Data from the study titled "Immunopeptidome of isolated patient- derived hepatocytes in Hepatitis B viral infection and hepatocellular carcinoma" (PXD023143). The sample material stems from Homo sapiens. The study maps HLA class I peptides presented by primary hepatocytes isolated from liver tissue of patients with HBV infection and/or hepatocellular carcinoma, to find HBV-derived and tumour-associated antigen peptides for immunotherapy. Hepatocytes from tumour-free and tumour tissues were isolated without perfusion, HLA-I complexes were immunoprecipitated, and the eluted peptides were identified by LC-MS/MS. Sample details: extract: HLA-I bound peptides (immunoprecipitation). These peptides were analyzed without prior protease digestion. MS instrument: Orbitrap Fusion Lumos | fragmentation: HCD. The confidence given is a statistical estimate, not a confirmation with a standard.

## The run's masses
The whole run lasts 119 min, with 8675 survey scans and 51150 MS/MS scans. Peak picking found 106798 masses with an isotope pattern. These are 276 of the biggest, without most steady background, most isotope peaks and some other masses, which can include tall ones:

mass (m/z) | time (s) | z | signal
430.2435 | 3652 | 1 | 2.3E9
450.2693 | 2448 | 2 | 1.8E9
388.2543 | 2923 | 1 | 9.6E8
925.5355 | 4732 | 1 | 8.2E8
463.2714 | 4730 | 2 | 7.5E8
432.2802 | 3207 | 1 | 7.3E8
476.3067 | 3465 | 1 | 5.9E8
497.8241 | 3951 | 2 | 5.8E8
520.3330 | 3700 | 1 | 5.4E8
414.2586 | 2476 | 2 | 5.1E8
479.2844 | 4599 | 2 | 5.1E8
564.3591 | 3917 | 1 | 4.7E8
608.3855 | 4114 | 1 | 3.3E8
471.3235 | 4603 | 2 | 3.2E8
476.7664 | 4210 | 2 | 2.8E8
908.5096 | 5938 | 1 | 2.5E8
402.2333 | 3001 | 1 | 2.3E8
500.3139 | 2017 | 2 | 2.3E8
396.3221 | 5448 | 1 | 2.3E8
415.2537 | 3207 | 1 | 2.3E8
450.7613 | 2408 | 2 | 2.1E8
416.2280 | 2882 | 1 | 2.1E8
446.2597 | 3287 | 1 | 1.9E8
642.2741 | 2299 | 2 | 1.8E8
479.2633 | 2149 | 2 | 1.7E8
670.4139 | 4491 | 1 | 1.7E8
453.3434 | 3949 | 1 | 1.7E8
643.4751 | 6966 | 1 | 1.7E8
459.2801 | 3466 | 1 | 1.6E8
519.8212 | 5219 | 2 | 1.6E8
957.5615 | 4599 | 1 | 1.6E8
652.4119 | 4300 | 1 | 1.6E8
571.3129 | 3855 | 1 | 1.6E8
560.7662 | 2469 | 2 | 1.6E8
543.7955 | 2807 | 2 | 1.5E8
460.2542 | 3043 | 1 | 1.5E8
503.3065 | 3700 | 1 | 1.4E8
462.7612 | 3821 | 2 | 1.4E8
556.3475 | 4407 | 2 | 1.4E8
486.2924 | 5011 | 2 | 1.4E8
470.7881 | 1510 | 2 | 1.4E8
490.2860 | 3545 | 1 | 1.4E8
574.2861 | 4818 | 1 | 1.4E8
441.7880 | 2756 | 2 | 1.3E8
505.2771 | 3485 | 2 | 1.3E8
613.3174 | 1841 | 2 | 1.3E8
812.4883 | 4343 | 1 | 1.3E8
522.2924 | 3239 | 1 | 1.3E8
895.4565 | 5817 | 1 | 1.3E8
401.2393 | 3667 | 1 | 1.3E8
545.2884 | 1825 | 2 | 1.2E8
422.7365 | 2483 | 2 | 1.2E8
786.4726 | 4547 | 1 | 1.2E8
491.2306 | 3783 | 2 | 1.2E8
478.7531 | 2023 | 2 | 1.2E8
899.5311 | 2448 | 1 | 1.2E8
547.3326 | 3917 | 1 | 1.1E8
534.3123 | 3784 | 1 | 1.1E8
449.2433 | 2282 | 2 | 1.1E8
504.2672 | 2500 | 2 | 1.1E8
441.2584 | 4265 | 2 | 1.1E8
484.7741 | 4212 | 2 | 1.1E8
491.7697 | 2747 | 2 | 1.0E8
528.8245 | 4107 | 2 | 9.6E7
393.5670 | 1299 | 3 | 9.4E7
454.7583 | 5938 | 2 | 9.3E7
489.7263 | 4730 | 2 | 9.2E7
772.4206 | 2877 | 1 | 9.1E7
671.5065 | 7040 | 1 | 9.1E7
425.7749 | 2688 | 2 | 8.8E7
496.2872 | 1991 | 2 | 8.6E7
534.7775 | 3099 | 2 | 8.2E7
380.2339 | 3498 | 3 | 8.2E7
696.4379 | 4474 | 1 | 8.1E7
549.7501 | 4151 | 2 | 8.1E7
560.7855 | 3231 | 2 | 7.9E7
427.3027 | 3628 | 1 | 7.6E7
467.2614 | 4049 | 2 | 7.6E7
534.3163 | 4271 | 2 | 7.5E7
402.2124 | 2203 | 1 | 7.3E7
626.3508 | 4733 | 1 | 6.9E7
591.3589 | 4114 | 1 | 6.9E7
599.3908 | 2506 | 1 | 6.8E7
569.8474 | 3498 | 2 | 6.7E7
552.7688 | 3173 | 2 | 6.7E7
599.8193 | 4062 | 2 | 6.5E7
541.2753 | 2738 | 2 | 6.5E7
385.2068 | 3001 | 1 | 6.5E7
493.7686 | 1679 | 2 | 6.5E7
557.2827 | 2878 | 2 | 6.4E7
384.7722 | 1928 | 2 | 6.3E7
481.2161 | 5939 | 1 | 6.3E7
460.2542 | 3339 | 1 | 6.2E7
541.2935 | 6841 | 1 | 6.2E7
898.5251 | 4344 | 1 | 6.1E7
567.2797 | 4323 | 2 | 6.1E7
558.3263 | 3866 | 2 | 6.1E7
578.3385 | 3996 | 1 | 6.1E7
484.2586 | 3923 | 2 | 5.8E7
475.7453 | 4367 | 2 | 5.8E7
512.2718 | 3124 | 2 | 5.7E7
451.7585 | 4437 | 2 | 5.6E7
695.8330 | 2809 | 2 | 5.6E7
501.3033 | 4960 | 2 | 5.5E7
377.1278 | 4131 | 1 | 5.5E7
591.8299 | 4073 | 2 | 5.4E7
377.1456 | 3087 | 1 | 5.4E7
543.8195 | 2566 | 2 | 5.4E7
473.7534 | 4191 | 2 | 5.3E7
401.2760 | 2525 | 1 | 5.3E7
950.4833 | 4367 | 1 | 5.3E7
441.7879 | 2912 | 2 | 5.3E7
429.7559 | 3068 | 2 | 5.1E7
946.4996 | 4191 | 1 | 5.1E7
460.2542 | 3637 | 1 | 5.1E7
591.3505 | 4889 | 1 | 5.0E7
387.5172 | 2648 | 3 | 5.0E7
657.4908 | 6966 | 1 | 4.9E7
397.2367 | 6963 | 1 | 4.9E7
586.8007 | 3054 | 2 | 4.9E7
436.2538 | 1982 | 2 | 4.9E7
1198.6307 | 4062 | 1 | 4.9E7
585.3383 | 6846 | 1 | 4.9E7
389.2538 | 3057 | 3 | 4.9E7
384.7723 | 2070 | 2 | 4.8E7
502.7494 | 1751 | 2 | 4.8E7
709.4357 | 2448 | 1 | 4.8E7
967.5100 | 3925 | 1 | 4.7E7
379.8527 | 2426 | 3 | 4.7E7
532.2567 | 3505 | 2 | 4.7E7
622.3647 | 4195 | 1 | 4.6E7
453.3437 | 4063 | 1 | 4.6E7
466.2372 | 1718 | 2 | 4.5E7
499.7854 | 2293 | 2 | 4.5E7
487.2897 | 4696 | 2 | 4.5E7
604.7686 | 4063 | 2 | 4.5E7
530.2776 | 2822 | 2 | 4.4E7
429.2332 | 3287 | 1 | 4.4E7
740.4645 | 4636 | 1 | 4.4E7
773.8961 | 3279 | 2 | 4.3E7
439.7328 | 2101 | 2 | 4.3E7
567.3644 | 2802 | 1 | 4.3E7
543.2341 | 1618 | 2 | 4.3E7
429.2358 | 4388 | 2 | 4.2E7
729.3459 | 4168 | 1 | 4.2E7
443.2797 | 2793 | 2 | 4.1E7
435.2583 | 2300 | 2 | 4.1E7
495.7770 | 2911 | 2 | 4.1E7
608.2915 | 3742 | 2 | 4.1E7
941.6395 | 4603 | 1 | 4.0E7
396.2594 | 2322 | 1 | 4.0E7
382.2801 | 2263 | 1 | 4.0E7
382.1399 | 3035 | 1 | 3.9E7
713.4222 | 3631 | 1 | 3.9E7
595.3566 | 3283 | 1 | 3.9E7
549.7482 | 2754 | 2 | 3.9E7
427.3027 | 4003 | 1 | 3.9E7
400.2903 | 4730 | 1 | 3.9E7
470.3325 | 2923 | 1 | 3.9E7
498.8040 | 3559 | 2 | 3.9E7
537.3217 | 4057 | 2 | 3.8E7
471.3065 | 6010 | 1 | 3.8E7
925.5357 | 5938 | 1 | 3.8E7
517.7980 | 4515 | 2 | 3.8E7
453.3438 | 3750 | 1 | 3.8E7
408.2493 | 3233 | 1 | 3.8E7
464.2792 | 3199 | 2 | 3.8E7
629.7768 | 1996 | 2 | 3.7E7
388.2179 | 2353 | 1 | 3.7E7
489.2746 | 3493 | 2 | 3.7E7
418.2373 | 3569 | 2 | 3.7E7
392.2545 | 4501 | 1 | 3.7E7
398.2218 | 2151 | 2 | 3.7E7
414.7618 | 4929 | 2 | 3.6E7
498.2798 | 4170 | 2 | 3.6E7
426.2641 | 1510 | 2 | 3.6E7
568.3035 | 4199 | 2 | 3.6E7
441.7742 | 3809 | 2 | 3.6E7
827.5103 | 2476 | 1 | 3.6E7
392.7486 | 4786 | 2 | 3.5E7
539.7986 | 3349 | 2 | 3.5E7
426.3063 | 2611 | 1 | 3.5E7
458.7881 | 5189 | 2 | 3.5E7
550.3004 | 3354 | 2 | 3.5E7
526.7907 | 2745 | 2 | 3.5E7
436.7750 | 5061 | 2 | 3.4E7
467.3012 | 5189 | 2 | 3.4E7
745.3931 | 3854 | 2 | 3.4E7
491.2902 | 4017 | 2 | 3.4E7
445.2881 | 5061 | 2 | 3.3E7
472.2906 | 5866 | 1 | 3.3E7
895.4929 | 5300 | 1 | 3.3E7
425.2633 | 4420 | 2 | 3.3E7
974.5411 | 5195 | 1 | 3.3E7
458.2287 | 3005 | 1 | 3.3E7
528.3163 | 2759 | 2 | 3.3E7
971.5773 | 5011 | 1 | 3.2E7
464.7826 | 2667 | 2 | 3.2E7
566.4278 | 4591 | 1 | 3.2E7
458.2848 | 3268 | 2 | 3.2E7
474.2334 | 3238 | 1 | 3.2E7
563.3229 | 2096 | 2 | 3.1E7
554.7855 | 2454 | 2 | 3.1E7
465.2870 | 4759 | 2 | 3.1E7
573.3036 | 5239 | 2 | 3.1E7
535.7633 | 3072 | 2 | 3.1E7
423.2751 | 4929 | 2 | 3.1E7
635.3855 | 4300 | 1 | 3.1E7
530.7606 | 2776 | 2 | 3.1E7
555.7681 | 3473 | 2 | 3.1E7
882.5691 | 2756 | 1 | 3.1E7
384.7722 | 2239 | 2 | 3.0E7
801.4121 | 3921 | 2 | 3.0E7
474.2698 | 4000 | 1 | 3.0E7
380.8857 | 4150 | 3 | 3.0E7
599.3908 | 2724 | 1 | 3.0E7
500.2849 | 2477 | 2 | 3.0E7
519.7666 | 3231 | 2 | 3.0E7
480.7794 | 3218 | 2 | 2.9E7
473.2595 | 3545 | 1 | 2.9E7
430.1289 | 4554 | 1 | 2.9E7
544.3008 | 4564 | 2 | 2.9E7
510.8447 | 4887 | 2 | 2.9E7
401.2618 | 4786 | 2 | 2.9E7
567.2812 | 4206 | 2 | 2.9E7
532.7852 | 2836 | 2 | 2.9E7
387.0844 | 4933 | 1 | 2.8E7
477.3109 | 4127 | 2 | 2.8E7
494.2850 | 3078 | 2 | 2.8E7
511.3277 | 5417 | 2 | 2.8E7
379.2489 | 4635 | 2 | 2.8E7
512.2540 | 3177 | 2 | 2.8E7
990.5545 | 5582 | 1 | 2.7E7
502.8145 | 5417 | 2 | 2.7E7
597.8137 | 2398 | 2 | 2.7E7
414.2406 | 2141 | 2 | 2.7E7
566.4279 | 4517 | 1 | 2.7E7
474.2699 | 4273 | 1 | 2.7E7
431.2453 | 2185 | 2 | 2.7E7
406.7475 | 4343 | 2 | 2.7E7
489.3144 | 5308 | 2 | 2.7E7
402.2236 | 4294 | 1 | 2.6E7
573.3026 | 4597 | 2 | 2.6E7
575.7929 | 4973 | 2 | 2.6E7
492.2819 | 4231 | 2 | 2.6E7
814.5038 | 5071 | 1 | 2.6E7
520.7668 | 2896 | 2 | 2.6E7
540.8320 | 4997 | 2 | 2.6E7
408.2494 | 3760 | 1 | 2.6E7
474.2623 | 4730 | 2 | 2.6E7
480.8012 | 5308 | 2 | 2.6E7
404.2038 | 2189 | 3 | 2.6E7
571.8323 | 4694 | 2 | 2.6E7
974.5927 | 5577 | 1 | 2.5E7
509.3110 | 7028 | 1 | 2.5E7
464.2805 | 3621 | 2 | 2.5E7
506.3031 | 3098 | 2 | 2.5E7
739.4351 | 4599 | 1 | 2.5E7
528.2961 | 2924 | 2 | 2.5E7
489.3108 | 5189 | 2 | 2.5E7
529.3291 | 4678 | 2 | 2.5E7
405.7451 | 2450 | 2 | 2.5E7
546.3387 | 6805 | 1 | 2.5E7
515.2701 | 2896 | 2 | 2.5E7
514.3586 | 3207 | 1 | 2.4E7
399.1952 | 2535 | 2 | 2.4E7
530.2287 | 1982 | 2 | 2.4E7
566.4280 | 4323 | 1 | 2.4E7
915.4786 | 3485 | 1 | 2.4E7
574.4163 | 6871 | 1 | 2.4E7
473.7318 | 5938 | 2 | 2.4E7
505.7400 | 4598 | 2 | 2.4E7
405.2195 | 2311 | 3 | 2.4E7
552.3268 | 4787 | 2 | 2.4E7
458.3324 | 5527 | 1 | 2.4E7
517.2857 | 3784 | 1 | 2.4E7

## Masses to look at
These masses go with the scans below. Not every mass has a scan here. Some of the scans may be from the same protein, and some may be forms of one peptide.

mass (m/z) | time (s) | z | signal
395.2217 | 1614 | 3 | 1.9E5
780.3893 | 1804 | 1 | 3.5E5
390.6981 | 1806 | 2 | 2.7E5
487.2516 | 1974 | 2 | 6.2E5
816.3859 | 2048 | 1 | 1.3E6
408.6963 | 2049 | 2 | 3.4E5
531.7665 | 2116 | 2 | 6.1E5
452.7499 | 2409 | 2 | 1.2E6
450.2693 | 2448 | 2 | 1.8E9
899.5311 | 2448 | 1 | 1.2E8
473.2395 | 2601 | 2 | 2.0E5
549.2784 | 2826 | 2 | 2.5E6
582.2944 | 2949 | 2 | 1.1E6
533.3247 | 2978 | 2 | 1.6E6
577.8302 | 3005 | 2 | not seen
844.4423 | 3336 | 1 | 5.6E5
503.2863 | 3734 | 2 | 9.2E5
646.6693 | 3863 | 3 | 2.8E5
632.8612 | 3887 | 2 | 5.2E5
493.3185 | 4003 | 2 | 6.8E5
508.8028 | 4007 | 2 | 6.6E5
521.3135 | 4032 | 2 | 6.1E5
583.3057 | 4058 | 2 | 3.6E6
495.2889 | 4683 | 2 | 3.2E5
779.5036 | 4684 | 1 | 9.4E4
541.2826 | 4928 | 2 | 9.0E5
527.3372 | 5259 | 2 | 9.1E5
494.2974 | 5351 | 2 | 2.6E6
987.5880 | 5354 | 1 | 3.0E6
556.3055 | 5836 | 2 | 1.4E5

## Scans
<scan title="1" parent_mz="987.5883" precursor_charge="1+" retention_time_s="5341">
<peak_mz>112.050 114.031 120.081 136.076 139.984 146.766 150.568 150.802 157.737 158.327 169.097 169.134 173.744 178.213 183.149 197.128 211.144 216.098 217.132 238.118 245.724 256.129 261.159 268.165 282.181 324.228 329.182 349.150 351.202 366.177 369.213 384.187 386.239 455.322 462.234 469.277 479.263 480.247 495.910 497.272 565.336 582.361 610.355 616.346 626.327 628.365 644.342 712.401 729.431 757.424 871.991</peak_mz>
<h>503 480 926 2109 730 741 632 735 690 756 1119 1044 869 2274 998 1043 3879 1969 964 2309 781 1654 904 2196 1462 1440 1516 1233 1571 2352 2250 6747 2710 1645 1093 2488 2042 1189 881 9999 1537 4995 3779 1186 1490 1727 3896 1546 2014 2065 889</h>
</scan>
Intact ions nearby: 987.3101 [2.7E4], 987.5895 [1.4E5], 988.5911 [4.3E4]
What it could be: {"LPASQIFIV": "99%"}
Source protein: Membrane-associated phosphatidylinositol transfer protein 3 (PITPNM3, Q9BZ71)
Fragment ions: b2 at 211.144, b3 at 282.181, b4 at 369.213, b5 at 497.272, b6 at 610.355, b7 at 757.424, b4-H2O at 351.202, b5-H2O at 479.263, b5-NH3 at 480.247, a2 at 183.149, a5 at 469.277, a6 at 582.361, a7 at 729.431, PAS-H2O internal at 238.118, PAS internal at 256.129, SQI internal at 329.182, PASQ internal at 384.187, PASQIF internal at 644.342, F immonium at 120.081

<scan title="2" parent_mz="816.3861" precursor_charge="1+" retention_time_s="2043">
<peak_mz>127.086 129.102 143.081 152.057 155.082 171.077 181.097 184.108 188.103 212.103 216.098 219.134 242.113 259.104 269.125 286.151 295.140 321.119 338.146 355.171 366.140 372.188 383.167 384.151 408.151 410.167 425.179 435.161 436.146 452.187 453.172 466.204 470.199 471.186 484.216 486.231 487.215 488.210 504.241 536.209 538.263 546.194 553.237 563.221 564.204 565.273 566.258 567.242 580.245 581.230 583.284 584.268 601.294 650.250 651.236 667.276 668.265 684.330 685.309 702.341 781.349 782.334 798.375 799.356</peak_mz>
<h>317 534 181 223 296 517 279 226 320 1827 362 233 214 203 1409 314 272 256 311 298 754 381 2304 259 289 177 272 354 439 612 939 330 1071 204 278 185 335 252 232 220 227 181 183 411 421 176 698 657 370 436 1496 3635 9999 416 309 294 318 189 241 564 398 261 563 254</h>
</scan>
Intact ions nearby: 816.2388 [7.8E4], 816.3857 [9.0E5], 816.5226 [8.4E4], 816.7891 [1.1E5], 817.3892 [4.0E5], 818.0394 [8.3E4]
What it could be: {"NTPNGNSL": "99%"}
Source protein: D-3-phosphoglycerate dehydrogenase (PHGDH, O43175)
Fragment ions: y2 at 219.134, y5 at 504.241, y6 at 601.294, y7 at 702.341, b2 at 216.098, b5 at 484.216, y4-H2O at 372.188, y5-H2O at 486.231, y5-NH3 at 487.215, y6-H2O at 583.284, y6-NH3 at 584.268, y7-H2O at 684.330, y7-NH3 at 685.309, b4-NH3 at 410.167, b5-H2O at 466.204, b6-H2O at 580.245, b6-NH3 at 581.230, b7-H2O at 667.276, b7-NH3 at 668.265, a2 at 188.103, precursor-H2O at 798.375, precursor-NH3 at 799.356, PN-CO internal at 184.108, PN internal at 212.103, GNS internal at 259.104, PNG internal at 269.125, PNGN internal at 383.167, PNGNS internal at 470.199

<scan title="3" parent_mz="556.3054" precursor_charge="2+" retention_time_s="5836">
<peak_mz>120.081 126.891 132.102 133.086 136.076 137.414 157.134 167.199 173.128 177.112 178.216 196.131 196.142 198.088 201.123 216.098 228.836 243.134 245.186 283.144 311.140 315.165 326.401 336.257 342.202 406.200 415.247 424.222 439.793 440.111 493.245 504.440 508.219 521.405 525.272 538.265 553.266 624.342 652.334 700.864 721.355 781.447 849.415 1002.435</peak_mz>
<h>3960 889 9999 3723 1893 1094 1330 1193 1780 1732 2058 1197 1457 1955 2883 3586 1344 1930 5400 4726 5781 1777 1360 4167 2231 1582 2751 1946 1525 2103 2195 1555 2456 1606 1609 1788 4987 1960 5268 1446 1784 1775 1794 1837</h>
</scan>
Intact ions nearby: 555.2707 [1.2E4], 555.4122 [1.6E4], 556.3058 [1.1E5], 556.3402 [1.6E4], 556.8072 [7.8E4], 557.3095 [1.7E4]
What it could be: {"FYLEVSQIL": "99%"}
Source protein: Aldehyde oxidase (AOX1, Q06278)
Fragment ions: y1 at 132.102, y2 at 245.186, b2 at 311.140, b3 at 424.222, b4 at 553.266, b5 at 652.334, b6-H2O at 721.355, b7-H2O at 849.415, a2 at 283.144, a4 at 525.272, a5 at 624.342, SQ-H2O internal at 198.088, SQ internal at 216.098, LE internal at 243.134, VSQ internal at 315.165, LEV internal at 342.202, YLE internal at 406.200, F immonium at 120.081, Y immonium at 136.076

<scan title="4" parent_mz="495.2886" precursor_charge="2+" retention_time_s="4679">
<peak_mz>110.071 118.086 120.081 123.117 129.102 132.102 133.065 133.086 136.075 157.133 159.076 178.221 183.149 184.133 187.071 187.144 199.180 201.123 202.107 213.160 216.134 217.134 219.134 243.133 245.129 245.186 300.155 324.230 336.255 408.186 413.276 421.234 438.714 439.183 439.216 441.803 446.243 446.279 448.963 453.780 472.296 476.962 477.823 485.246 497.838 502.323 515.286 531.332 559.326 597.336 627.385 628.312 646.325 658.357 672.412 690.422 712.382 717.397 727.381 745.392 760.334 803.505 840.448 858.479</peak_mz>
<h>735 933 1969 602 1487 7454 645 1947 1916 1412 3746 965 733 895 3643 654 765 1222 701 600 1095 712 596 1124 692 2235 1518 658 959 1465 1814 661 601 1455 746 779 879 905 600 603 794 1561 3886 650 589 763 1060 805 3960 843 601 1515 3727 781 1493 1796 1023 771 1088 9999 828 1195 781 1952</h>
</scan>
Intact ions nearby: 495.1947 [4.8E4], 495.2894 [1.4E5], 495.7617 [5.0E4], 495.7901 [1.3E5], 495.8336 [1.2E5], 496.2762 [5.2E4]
What it could be: {"DALSKMVII": "99%"}
Source protein: SRR1-like protein (SRRD, Q9UH36)
Fragment ions: y1 at 132.102, y2 at 245.186, y6 at 690.422, y7 at 803.505, b2 at 187.071, b3 at 300.155, b5 at 515.286, b6 at 646.325, b7 at 745.392, b8 at 858.479, y6-H2O at 672.412, b6-H2O at 628.312, b7-H2O at 727.381, a2 at 159.076, a7 at 717.397, LS internal at 201.123, VI internal at 213.160, SK internal at 216.134, SKMV internal at 446.243, KMVI internal at 472.296

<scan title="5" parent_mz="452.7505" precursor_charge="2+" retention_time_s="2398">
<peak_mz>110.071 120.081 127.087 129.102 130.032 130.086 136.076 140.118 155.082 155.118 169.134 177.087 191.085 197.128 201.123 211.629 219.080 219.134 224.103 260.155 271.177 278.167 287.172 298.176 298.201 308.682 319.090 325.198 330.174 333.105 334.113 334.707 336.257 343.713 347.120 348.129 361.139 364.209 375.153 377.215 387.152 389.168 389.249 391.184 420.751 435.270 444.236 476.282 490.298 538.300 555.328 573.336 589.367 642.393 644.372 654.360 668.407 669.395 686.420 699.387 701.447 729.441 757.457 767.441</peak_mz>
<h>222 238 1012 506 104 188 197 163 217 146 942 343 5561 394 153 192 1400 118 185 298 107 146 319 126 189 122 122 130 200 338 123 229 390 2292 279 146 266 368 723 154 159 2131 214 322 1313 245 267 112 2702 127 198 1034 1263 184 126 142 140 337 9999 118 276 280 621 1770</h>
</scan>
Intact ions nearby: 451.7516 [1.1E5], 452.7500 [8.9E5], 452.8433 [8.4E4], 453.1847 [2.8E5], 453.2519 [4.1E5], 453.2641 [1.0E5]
What it could be: {"M[Oxidation]APVTTRI": "99%"}
Source protein: Nuclear respiratory factor 1 (NRF1, Q16656)
Fragment ions: y3 at 389.249, y4 at 490.298, y5 at 589.367, y6 at 686.420, y6++ at 343.713, y7 at 757.457, b2 at 219.080, y2-NH3 at 271.177, y6-H2O at 668.407, y6-NH3 at 669.395, y6-H2O++ at 334.707, b2-CH4SO at 155.082, a2 at 191.085, precursor-CH4SO++ at 420.751, precursor-NH3++ at 444.236, PV-CO internal at 169.134, PV internal at 197.128, VT internal at 201.123, PVT internal at 298.176, PVTTR internal at 555.328

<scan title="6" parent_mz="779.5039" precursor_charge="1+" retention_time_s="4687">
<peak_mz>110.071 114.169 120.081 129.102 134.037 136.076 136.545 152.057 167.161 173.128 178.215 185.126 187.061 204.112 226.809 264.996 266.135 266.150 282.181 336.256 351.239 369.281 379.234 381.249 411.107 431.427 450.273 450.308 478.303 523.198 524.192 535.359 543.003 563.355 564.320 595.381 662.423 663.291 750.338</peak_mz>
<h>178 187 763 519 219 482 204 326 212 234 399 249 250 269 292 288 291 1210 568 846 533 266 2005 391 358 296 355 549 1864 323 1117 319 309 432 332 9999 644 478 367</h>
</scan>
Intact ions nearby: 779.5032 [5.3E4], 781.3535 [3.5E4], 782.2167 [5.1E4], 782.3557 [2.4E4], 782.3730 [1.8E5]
What it could be: {"LAPPALVV": "99%"}
Source protein: Guanine nucleotide-binding protein-like 1 (GNL1, P36915)
Fragment ions: y6 at 595.381, b2 at 185.126, b3 at 282.181, b4 at 379.234, b5 at 450.273, b6 at 563.355, b7 at 662.423, a4 at 351.239, a6 at 535.359, APP internal at 266.150, PALV internal at 381.249, PPALV internal at 478.303

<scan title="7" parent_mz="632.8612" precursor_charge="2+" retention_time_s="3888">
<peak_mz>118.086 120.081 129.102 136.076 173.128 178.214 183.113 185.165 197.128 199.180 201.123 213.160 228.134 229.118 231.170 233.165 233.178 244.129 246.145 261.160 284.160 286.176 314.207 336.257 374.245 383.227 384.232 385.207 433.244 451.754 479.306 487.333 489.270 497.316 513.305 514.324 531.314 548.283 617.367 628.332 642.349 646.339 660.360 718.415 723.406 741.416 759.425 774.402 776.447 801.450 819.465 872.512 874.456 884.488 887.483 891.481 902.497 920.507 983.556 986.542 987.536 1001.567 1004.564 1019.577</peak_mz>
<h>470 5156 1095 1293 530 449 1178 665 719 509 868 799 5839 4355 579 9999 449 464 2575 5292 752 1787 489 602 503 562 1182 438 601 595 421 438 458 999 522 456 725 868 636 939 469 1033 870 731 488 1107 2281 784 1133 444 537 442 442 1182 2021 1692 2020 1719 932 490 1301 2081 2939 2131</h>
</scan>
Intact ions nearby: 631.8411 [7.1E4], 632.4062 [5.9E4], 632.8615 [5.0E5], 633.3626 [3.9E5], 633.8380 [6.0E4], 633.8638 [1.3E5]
What it could be: {"FLIDKTTTVQV": "99%"}
Source protein: Thyroxine-binding globulin (SERPINA7, P05543)
Fragment ions: y1 at 118.086, y2 at 246.145, y7 at 776.447, y8 at 891.481, y9 at 1004.564, b2 at 261.160, b3 at 374.245, b4 at 489.270, b5 at 617.367, b6 at 718.415, b7 at 819.465, b8 at 920.507, b9 at 1019.577, y2-H2O at 228.134, y2-NH3 at 229.118, y7-NH3 at 759.425, y8-NH3 at 874.456, y9-H2O at 986.542, y9-NH3 at 987.536, b7-H2O at 801.450, b8-H2O at 902.497, b8-H2O++ at 451.754, b9-H2O at 1001.567, a2 at 233.165, TV-CO internal at 173.128, TV-H2O internal at 183.113, TV internal at 201.123, DK internal at 244.129, F immonium at 120.081

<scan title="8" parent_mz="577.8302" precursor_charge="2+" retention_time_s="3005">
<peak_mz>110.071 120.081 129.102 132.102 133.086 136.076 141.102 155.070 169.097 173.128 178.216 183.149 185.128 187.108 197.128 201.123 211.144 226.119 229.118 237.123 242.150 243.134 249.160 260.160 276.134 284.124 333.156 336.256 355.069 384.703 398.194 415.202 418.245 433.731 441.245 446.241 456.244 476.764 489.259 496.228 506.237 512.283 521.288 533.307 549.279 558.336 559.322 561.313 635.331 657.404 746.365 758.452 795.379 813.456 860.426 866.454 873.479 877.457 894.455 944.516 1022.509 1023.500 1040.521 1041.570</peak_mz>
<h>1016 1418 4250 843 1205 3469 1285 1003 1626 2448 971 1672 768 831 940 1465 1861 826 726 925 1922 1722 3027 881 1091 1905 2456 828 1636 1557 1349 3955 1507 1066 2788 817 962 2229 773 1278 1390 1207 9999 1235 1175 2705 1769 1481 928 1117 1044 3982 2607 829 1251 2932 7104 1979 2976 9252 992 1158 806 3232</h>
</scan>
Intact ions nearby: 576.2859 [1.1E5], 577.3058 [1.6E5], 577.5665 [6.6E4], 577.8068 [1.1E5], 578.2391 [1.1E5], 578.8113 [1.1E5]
What it could be: {"LPADTVQRIAA": "99%"}
Source protein: Kynureninase (KYNU, Q16719)
Fragment ions: y5 at 558.336, y6 at 657.404, y7 at 758.452, y8 at 873.479, y9 at 944.516, y10 at 1041.570, y10++ at 521.288, b2 at 211.144, b8++ at 441.245, b10++ at 533.307, y10-H2O++ at 512.283, a2 at 183.149, PAD internal at 284.124
Further peaks fit a co-eluting peptide: LYNRTM[Oxidation]VQL [z=2] - y1 at 132.102, y2 at 260.160, b6 at 795.379, y7 at 877.457, b7 at 894.455, b8 at 1022.509, y8 at 1040.521

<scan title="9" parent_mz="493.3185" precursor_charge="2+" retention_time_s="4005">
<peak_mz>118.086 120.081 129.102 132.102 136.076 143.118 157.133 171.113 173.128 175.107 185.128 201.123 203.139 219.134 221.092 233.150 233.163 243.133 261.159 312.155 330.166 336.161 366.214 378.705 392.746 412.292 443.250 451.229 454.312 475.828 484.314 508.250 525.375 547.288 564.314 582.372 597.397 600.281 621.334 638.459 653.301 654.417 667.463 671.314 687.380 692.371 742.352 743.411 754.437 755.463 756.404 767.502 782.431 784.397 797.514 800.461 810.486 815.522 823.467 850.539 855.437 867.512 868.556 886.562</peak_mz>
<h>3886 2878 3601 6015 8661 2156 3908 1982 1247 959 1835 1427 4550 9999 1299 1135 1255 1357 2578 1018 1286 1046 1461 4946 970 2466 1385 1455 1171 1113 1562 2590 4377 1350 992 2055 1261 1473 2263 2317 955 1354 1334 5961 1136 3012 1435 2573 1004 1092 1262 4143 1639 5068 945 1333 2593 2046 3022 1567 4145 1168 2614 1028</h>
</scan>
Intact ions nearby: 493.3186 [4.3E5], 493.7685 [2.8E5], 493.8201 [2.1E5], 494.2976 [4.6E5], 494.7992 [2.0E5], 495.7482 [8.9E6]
What it could be: {"VAKLILETV": "99%"}
Source protein: Ankyrin repeat domain-containing protein 11 (ANKRD11, Q6UB99)
Fragment ions: y1 at 118.086, y2 at 219.134, y7 at 815.522, y8 at 886.562, b2 at 171.113, b4 at 412.292, b5 at 525.375, b6 at 638.459, b7 at 767.502, b8 at 868.556, y2-H2O at 201.123, y3-H2O at 330.166, y4-H2O at 443.250, y7-H2O at 797.514, b8-H2O at 850.539, a2 at 143.118, precursor-H2O++ at 484.314

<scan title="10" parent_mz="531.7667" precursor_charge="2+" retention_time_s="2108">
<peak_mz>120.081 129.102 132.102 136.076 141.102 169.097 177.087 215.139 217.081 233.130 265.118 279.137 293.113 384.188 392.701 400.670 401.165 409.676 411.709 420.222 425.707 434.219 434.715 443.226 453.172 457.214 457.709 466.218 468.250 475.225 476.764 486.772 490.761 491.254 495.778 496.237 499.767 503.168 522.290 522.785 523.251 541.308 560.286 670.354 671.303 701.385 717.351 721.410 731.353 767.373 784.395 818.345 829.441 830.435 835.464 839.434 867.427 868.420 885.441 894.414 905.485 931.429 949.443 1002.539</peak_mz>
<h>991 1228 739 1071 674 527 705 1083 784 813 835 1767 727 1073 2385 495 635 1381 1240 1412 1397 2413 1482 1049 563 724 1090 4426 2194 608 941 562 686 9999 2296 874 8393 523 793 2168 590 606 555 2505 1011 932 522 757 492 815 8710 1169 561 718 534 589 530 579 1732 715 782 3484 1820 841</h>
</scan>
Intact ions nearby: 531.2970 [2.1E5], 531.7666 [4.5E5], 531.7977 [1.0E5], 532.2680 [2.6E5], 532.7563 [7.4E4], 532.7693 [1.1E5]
What it could be: {"LPRSSENM[Oxidation]I": "99%"}
Source protein: Phospholipase D1 (PLD1, Q13393)
Fragment ions: y1 at 132.102, y2 at 279.137, y8 at 949.443, y8++ at 475.225, b5 at 541.308, b6 at 670.354, b7 at 784.395, b7++ at 392.701, b8 at 931.429, b8++ at 466.218, y2-CH4SO at 215.139, y8-CH4SO at 885.441, y8-CH4SO++ at 443.226, b7-NH3 at 767.373, b7-NH3++ at 384.188, b8-CH4SO at 867.427, b8-H2O++ at 457.214, b8-NH3++ at 457.709, precursor-CH4SO++ at 499.767, precursor-NH3++ at 523.251

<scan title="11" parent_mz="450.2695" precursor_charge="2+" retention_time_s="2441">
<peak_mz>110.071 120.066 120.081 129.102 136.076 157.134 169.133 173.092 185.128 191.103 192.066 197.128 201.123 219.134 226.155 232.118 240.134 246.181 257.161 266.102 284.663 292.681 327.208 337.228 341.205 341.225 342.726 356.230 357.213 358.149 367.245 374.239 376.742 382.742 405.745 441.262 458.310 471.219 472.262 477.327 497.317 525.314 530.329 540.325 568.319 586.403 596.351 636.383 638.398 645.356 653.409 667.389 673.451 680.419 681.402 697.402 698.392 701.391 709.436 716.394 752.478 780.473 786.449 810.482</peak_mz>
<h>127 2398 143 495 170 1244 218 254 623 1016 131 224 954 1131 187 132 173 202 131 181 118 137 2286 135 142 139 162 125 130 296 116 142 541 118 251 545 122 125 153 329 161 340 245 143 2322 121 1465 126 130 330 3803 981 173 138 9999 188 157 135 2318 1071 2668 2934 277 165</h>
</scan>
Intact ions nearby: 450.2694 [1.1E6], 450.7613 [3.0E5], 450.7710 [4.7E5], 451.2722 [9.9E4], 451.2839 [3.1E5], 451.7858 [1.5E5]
What it could be: {"LPRGSGIVT": "90%"}
Source protein: Interferon-induced GTP-binding protein Mx1 (MX1, P20591) (or a close relative)
Fragment ions: y1 at 120.066, y2 at 219.134, y8 at 786.449, b3 at 367.245, b6 at 568.319, b6++ at 284.663, b7 at 681.402, b7++ at 341.205, b8 at 780.473, y2-H2O at 201.123, a6 at 540.325, a7 at 653.409, a8 at 752.478, precursor-H2O++ at 441.262, SGIV internal at 357.213

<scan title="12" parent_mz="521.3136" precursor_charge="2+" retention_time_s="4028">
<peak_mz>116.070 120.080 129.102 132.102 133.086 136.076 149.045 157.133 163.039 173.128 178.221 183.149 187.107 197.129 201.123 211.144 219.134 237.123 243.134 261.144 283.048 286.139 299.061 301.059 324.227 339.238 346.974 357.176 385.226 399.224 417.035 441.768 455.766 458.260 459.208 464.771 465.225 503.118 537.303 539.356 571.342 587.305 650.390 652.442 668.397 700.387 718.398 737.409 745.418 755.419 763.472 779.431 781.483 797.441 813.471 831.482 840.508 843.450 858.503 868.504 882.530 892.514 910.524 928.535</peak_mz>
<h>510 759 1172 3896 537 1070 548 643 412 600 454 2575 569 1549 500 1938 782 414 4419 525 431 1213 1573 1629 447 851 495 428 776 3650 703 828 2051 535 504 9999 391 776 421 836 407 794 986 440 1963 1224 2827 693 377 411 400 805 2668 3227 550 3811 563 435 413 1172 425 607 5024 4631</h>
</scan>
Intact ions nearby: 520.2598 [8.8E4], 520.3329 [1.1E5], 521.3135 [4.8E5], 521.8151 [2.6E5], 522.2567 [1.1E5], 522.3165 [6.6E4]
What it could be: {"LPIKESEII": "65%", "LPIKSLEEI": "25%"}
More than one peptide fits the precursor and some of the fragments.
Fragment ions under the best match: y1 at 132.102, y6 at 718.398, y7 at 831.482, y8 at 928.535, y8++ at 464.771, b2 at 211.144, b3 at 324.227, b6 at 668.397, b7 at 797.441, b7++ at 399.224, b8 at 910.524, b8++ at 455.766, y6-H2O at 700.387, y7-H2O at 813.471, b6-H2O at 650.390, b7-H2O at 779.431, b8-H2O at 892.514, a2 at 183.149, a8 at 882.530, EI internal at 243.134, PIK internal at 339.238, IKES internal at 458.260, ESEI internal at 459.208

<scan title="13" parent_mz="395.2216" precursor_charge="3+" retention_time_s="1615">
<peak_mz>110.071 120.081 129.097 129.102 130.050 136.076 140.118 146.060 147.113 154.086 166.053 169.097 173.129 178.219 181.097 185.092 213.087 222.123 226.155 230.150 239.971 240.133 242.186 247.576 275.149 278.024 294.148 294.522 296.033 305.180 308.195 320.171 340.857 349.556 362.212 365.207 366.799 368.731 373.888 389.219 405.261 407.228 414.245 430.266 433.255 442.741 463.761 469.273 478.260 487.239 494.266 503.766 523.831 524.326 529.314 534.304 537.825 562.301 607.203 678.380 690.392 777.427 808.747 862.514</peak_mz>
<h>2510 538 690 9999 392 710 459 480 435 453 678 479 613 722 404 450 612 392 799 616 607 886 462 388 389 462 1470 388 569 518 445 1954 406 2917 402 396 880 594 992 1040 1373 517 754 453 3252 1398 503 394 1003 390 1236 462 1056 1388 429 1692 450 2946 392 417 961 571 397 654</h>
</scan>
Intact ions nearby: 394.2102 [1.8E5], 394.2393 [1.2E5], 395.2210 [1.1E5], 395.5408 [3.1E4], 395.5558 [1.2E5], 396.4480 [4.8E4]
What it could be: {"RYLEKSIKM[Oxidation]": "99%"}
Source protein: Neurolysin, mitochondrial (NLN, Q9BYT8)
Fragment ions: y1 at 166.053, y2 at 294.148, y3 at 407.228, y4 at 494.266, b2 at 320.171, b3 at 433.255, b4 at 562.301, b5 at 690.392, b6 at 777.427, b6++ at 389.219, y2-CH4SO at 230.150, y4-CH4SO at 430.266, a3 at 405.261, a4 at 534.304, precursor-CH4SO+++ at 373.888, Y immonium at 136.076

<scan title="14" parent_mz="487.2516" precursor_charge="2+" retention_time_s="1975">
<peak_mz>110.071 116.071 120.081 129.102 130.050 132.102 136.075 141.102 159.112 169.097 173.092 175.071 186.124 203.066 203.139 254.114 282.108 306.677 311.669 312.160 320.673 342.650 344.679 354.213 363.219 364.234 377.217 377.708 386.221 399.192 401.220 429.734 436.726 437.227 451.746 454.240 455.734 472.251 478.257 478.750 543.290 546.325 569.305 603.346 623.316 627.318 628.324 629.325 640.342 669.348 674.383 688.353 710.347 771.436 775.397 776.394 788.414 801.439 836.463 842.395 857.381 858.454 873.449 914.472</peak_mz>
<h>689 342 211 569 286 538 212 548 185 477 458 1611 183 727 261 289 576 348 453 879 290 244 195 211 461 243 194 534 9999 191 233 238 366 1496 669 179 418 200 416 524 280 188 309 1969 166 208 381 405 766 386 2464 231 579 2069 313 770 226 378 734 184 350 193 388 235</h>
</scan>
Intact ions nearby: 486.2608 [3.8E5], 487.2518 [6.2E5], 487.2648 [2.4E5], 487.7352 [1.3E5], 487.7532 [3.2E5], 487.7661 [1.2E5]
What it could be: {"DSPAGKTNAL": "99%"}
Source protein: InaD-like protein (PATJ, Q8NI35)
Fragment ions: y1 at 132.102, y2 at 203.139, y5 at 546.325, y6 at 603.346, y7 at 674.383, y8 at 771.436, y8++ at 386.221, y9++ at 429.734, b2 at 203.066, b9 at 842.395, y8-H2O++ at 377.217, y8-NH3++ at 377.708, b3-H2O at 282.108, a2 at 175.071, PA-CO internal at 141.102, PA internal at 169.097, GK internal at 186.124, PAGK internal at 354.213, PAGKTN internal at 569.305

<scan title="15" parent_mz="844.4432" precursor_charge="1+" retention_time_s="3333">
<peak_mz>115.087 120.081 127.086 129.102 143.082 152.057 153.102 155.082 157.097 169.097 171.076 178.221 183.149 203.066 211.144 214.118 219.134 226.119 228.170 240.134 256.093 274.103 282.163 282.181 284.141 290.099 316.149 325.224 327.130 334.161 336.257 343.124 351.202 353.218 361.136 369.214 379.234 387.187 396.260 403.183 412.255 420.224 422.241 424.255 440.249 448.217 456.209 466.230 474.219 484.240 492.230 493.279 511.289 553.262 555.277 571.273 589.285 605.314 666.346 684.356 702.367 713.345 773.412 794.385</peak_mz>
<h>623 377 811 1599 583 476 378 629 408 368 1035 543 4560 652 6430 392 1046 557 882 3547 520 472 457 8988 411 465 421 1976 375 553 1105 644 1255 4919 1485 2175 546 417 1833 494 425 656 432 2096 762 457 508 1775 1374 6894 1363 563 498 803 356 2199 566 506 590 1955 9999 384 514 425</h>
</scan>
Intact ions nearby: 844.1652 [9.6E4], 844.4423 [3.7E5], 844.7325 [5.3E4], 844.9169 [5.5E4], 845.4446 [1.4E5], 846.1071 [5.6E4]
What it could be: {"AAPLASDSL": "99%"}
Source protein: Protocadherin-16 (DCHS1, Q96JQ0)
Fragment ions: y2 at 219.134, y3 at 334.161, y5 at 492.230, y6 at 605.314, y7 at 702.367, b2 at 143.082, b3 at 240.134, b4 at 353.218, b5 at 424.255, b6 at 511.289, b8 at 713.345, y3-H2O at 316.149, y4-H2O at 403.183, y5-H2O at 474.219, y7-H2O at 684.356, b6-H2O at 493.279, a2 at 115.087, a4 at 325.224, a5 at 396.260, ASD-H2O internal at 256.093, ASD internal at 274.103, APL internal at 282.181, SDS internal at 290.099, ASDS internal at 361.136, PLAS internal at 369.214, LASD internal at 387.187, PLASD internal at 484.240, PLASDS internal at 571.273

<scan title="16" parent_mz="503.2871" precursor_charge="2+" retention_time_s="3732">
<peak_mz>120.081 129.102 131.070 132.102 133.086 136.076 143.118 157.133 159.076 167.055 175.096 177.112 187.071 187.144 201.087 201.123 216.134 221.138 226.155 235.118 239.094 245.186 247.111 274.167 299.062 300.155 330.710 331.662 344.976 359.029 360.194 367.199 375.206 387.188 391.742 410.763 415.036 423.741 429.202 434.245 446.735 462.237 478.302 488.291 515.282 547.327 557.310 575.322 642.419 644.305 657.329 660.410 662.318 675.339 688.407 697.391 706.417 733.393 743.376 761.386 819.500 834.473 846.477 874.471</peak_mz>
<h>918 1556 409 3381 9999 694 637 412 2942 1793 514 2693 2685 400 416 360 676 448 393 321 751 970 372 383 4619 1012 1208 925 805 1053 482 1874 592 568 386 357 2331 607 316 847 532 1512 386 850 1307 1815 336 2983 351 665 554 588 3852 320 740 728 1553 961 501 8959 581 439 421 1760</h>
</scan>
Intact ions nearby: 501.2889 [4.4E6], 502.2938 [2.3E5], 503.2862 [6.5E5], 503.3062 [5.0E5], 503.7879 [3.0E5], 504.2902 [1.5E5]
Against scan 4, the neutral mass is about 16.00 Da heavier. The peaks in common include scan 4's b2, b3, b5, y1 and y2. Moved by the same mass: scan 4's b6 to 662.318, b7 to 761.386, b8 to 874.471, y6 to 706.417, y7 to 819.500.
What it could be: {"DALSKM[Oxidation]VII": "99%"}
Source protein: SRR1-like protein (SRRD, Q9UH36)
Fragment ions: y1 at 132.102, y2 at 245.186, y6 at 706.417, y7 at 819.500, b2 at 187.071, b3 at 300.155, b4 at 387.188, b5 at 515.282, b6 at 662.318, b6++ at 331.662, b7 at 761.386, b8 at 874.471, y6-CH4SO at 642.419, y6-H2O at 688.407, b6-H2O at 644.305, b7-CH4SO at 697.391, b7-H2O at 743.376, a2 at 159.076, a7 at 733.393, a8 at 846.477, M[Oxidation]VI internal at 360.194, KM[Oxidation]V internal at 375.206, SKM[Oxidation]V internal at 462.237, KM[Oxidation]VI internal at 488.291

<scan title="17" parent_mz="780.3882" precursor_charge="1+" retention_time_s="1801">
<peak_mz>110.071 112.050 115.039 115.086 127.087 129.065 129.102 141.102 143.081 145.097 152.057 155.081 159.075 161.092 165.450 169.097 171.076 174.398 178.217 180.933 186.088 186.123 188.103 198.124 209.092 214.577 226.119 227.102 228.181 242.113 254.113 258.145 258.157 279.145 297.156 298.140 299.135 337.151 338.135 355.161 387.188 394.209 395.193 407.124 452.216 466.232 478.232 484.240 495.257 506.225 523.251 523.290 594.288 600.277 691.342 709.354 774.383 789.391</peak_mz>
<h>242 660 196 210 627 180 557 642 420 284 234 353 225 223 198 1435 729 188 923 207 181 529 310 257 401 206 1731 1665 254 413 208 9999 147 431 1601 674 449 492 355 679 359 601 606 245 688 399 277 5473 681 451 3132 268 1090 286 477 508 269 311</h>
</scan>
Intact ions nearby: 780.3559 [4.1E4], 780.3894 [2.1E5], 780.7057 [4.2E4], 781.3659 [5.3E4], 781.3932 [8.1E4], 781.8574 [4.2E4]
What it could be: {"APQPEPAA": "99%"}
Source protein: Cartilage-associated protein (CRTAP, O75718)
Fragment ions: y2 at 161.092, y3 at 258.145, y4 at 387.188, y5 at 484.240, y7 at 709.354, b2 at 169.097, b3 at 297.156, b4 at 394.209, b5 at 523.251, b7 at 691.342, y2-H2O at 143.081, y5-H2O at 466.232, y6-H2O at 594.288, b5-NH3 at 506.225, a2 at 141.102, a5 at 495.257, PQ-CO internal at 198.124, PE-H2O internal at 209.092, PQ internal at 226.119, PE internal at 227.102, EPA internal at 298.140, QPE-H2O internal at 337.151, QPE internal at 355.161, PEPA internal at 395.193, PQPE internal at 452.216

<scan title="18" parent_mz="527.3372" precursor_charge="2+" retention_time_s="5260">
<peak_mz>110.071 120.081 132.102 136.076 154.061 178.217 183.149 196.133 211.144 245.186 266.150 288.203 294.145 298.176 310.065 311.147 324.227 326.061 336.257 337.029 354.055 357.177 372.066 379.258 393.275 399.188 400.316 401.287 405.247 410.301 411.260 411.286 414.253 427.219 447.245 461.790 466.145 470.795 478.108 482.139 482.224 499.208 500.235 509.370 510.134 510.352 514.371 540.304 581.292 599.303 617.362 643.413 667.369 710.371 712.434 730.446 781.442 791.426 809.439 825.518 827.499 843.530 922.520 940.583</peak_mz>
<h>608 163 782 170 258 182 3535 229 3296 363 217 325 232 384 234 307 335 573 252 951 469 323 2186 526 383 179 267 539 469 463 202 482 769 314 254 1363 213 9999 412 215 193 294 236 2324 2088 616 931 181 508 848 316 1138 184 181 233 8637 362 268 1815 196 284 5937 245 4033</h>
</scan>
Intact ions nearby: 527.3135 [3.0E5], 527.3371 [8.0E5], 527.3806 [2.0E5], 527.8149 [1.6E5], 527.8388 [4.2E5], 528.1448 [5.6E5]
What it could be: {"IPLSEILRI": "99%"}
Source protein: Serine/threonine-protein kinase D3 (PRKD3, O94806)
Fragment ions: y1 at 132.102, y2 at 288.203, y3 at 401.287, y4 at 514.371, y5 at 643.413, y6 at 730.446, y7 at 843.530, y8 at 940.583, y8++ at 470.795, b2 at 211.144, b3 at 324.227, b4 at 411.260, b5 at 540.304, b8++ at 461.790, y6-H2O at 712.434, y7-H2O at 825.518, a2 at 183.149, PLS internal at 298.176, PLSE internal at 427.219

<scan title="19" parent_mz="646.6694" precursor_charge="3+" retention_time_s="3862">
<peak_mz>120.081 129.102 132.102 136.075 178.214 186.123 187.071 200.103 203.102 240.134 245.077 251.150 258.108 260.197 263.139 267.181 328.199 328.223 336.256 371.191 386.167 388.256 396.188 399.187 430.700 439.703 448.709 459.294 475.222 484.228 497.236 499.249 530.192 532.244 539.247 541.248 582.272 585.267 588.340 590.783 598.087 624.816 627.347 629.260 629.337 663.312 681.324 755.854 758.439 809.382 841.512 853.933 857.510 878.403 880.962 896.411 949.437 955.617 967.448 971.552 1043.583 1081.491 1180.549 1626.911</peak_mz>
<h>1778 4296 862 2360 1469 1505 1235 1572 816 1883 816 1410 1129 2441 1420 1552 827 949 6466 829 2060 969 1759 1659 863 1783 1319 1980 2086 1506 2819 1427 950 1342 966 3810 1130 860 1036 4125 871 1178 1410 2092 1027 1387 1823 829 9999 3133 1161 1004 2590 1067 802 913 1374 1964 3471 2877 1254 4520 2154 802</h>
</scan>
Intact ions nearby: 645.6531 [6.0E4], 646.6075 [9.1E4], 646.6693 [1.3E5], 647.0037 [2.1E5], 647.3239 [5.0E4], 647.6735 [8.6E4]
What it could be: unassigned

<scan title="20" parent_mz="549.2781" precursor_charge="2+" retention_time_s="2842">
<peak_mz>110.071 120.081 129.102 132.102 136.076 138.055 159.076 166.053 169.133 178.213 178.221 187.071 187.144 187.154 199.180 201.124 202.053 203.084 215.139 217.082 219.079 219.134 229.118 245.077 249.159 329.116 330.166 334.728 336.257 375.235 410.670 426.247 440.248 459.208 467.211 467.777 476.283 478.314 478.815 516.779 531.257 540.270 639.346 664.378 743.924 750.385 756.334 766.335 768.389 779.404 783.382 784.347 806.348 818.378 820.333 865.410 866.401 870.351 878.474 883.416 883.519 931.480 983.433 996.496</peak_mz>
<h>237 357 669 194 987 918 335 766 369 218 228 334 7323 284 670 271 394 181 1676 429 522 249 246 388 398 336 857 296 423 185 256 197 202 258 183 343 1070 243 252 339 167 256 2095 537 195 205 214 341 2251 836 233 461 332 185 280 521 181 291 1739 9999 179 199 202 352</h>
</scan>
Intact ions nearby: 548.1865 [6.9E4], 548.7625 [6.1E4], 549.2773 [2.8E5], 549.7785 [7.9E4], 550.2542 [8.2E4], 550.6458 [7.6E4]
What it could be: {"TLDEYTTRV": "99%"}
Source protein: Nuclear respiratory factor 1 (NRF1, Q16656)
Fragment ions: y3 at 375.235, y4 at 476.283, y5 at 639.346, y6 at 768.389, y7 at 883.416, y8 at 996.496, b2 at 215.139, b3 at 330.166, b4 at 459.208, y6-H2O at 750.385, y7-H2O at 865.410, a2 at 187.144, precursor-H2O++ at 540.270, LD-CO internal at 201.124, DE-CO internal at 217.082, LD internal at 229.118, DE internal at 245.077, Y immonium at 136.076

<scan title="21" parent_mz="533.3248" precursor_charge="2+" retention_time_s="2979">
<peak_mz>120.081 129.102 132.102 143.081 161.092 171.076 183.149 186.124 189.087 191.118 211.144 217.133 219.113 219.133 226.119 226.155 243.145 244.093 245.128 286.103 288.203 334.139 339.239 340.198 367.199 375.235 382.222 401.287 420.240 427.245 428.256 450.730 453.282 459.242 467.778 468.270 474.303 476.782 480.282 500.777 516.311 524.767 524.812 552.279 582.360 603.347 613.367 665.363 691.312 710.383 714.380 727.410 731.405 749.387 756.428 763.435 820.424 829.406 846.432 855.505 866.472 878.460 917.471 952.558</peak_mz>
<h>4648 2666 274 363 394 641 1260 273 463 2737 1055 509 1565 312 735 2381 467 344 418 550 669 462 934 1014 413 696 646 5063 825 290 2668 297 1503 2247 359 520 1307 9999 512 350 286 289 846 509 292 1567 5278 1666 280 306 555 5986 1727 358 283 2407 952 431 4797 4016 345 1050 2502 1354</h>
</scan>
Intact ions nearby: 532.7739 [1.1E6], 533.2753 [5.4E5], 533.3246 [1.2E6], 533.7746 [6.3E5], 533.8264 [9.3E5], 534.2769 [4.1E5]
What it could be: {"LPKNPDLRI": "99%"}
Source protein: 26S proteasome non-ATPase regulatory subunit 6 (PSMD6, Q15008)
Fragment ions: y1 at 132.102, y2 at 288.203, y3 at 401.287, y4 at 516.311, y5 at 613.367, y6 at 727.410, y7 at 855.505, y7++ at 428.256, y8 at 952.558, y8++ at 476.782, b2 at 211.144, b3 at 339.239, b4 at 453.282, b6 at 665.363, b8++ at 467.778, y6-NH3 at 710.383, y8-NH3++ at 468.270, a2 at 183.149, precursor-NH3++ at 524.812, PK internal at 226.155, KN internal at 243.145, PKN internal at 340.198, PKNPD internal at 552.279
Further peaks fit a co-eluting peptide: FADQEVRSL [z=2] - b2 at 219.113, y2 at 219.133, b3 at 334.139, y3 at 375.235, y4 at 474.303, y5 at 603.347, y6 at 731.405, y7 at 846.432, y8 at 917.471

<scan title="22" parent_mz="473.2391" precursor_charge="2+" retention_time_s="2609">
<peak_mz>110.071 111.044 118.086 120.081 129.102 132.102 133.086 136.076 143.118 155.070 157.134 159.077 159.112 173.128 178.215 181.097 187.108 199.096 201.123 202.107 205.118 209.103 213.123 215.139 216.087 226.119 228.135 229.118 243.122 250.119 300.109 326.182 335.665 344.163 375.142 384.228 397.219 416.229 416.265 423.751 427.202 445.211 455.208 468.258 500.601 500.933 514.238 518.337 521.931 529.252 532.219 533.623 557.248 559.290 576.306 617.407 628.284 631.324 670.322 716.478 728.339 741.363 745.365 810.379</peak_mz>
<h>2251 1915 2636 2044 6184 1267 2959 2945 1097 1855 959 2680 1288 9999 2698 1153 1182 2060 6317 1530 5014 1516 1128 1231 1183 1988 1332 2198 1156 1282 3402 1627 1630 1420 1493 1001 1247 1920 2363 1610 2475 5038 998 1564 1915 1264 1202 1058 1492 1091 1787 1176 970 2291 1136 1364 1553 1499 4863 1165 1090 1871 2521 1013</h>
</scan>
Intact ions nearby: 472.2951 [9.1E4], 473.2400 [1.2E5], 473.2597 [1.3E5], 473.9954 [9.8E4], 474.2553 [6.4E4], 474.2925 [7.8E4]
What it could be: {"M[Oxidation]PVTPQASV": "99%"}
Source protein: Serine/threonine-protein kinase D3 (PRKD3, O94806)
Fragment ions: y1 at 118.086, y2 at 205.118, b3 at 344.163, b4 at 445.211, b6 at 670.322, b7 at 741.363, y2-H2O at 187.108, b2-CH4SO at 181.097, b4-H2O at 427.202, b8-H2O at 810.379

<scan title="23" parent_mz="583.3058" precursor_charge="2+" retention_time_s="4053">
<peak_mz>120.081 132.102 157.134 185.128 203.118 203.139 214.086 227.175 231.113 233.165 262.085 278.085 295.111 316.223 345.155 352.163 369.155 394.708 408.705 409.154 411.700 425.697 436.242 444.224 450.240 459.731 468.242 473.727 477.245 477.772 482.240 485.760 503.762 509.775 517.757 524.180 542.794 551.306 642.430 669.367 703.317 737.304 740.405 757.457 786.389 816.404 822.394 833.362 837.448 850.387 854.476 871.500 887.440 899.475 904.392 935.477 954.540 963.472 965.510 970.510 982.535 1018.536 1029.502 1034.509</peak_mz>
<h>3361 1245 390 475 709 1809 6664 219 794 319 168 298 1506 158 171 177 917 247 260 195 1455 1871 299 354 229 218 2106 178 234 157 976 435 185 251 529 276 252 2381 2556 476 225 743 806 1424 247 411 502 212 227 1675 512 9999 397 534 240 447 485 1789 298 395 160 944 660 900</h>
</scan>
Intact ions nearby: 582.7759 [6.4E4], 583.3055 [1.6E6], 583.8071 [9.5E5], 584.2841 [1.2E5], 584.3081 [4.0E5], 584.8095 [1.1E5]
What it could be: {"FM[Oxidation]NDGRILAL": "99%"}
Source protein: Aldehyde oxidase (AOX1, Q06278)
Fragment ions: y1 at 132.102, y2 at 203.139, y3 at 316.223, y6 at 642.430, y7 at 757.457, y8 at 871.500, y9 at 1018.536, y9++ at 509.775, b2 at 295.111, b3 at 409.154, b4 at 524.180, b6 at 737.304, b6++ at 369.155, b7 at 850.387, b7++ at 425.697, b8 at 963.472, b8++ at 482.240, b9 at 1034.509, b9++ at 517.757, y2-H2O at 185.128, y8-NH3 at 854.476, y9-CH4SO at 954.540, y9-CH4SO++ at 477.772, b2-CH4SO at 231.113, b3-CH4SO at 345.155, b7-CH4SO at 786.389, b7-NH3 at 833.362, b8-CH4SO at 899.475, b8-NH3++ at 473.727, b9-CH4SO at 970.510, a7 at 822.394, a8 at 935.477, precursor-CH4SO++ at 551.306, IL internal at 227.175, M[Oxidation]N internal at 262.085, F immonium at 120.081

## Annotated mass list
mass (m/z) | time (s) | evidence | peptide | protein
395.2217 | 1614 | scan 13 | RYLEKSIKM[Oxidation] | NLN
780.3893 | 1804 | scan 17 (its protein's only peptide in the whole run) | APQPEPAA | CRTAP (rests on one peptide)
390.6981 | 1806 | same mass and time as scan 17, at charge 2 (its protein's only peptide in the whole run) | APQPEPAA | CRTAP (rests on one peptide)
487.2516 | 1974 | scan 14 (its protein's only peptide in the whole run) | DSPAGKTNAL | PATJ (rests on one peptide)
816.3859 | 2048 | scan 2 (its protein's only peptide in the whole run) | NTPNGNSL | PHGDH (rests on one peptide)
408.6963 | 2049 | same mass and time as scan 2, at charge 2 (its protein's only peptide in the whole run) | NTPNGNSL | PHGDH (rests on one peptide)
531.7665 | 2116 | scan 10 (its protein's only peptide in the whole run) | LPRSSENM[Oxidation]I | PLD1 (rests on one peptide)
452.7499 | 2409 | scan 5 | M[Oxidation]APVTTRI | NRF1
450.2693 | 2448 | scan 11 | LPRGSGIVT | MX1 (or a close relative)
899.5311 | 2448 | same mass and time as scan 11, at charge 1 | LPRGSGIVT | MX1 (or a close relative)
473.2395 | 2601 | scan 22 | M[Oxidation]PVTPQASV | PRKD3
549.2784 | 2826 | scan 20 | TLDEYTTRV | NRF1
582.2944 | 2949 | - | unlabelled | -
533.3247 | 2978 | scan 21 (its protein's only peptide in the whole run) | LPKNPDLRI | PSMD6 (rests on one peptide)
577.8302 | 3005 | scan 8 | LPADTVQRIAA | KYNU
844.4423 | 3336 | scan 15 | AAPLASDSL | DCHS1
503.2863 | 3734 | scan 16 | DALSKM[Oxidation]VII | SRRD
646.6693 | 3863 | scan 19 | unlabelled | -
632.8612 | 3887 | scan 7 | FLIDKTTTVQV | SERPINA7
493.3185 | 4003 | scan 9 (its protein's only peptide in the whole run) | VAKLILETV | ANKRD11 (rests on one peptide)
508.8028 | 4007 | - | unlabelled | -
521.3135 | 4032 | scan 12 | LPIKESEII (uncertain) | -
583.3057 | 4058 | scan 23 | FM[Oxidation]NDGRILAL | AOX1
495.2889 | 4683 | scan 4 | DALSKMVII | SRRD
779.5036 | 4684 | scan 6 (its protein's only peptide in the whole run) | LAPPALVV | GNL1 (rests on one peptide)
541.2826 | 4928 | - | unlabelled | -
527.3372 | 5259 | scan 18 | IPLSEILRI | PRKD3
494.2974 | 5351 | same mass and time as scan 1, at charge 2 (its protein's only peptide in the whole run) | LPASQIFIV | PITPNM3 (rests on one peptide)
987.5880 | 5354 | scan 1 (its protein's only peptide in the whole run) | LPASQIFIV | PITPNM3 (rests on one peptide)
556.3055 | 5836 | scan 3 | FYLEVSQIL | AOX1

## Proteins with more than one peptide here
- Scans 3 and 23: 2 peptides of Aldehyde oxidase (AOX1, Q06278). These scans cover residues 526-534 and 859-868 of its 1338 residues.
- Scans 5 and 20: 2 peptides of Nuclear respiratory factor 1 (NRF1, Q16656). These scans cover residues 118-126 and 477-484 of its 503 residues.
- Scans 18 and 22: 2 peptides of Serine/threonine-protein kinase D3 (PRKD3, O94806). These scans cover residues 460-468 and 532-540 of its 890 residues.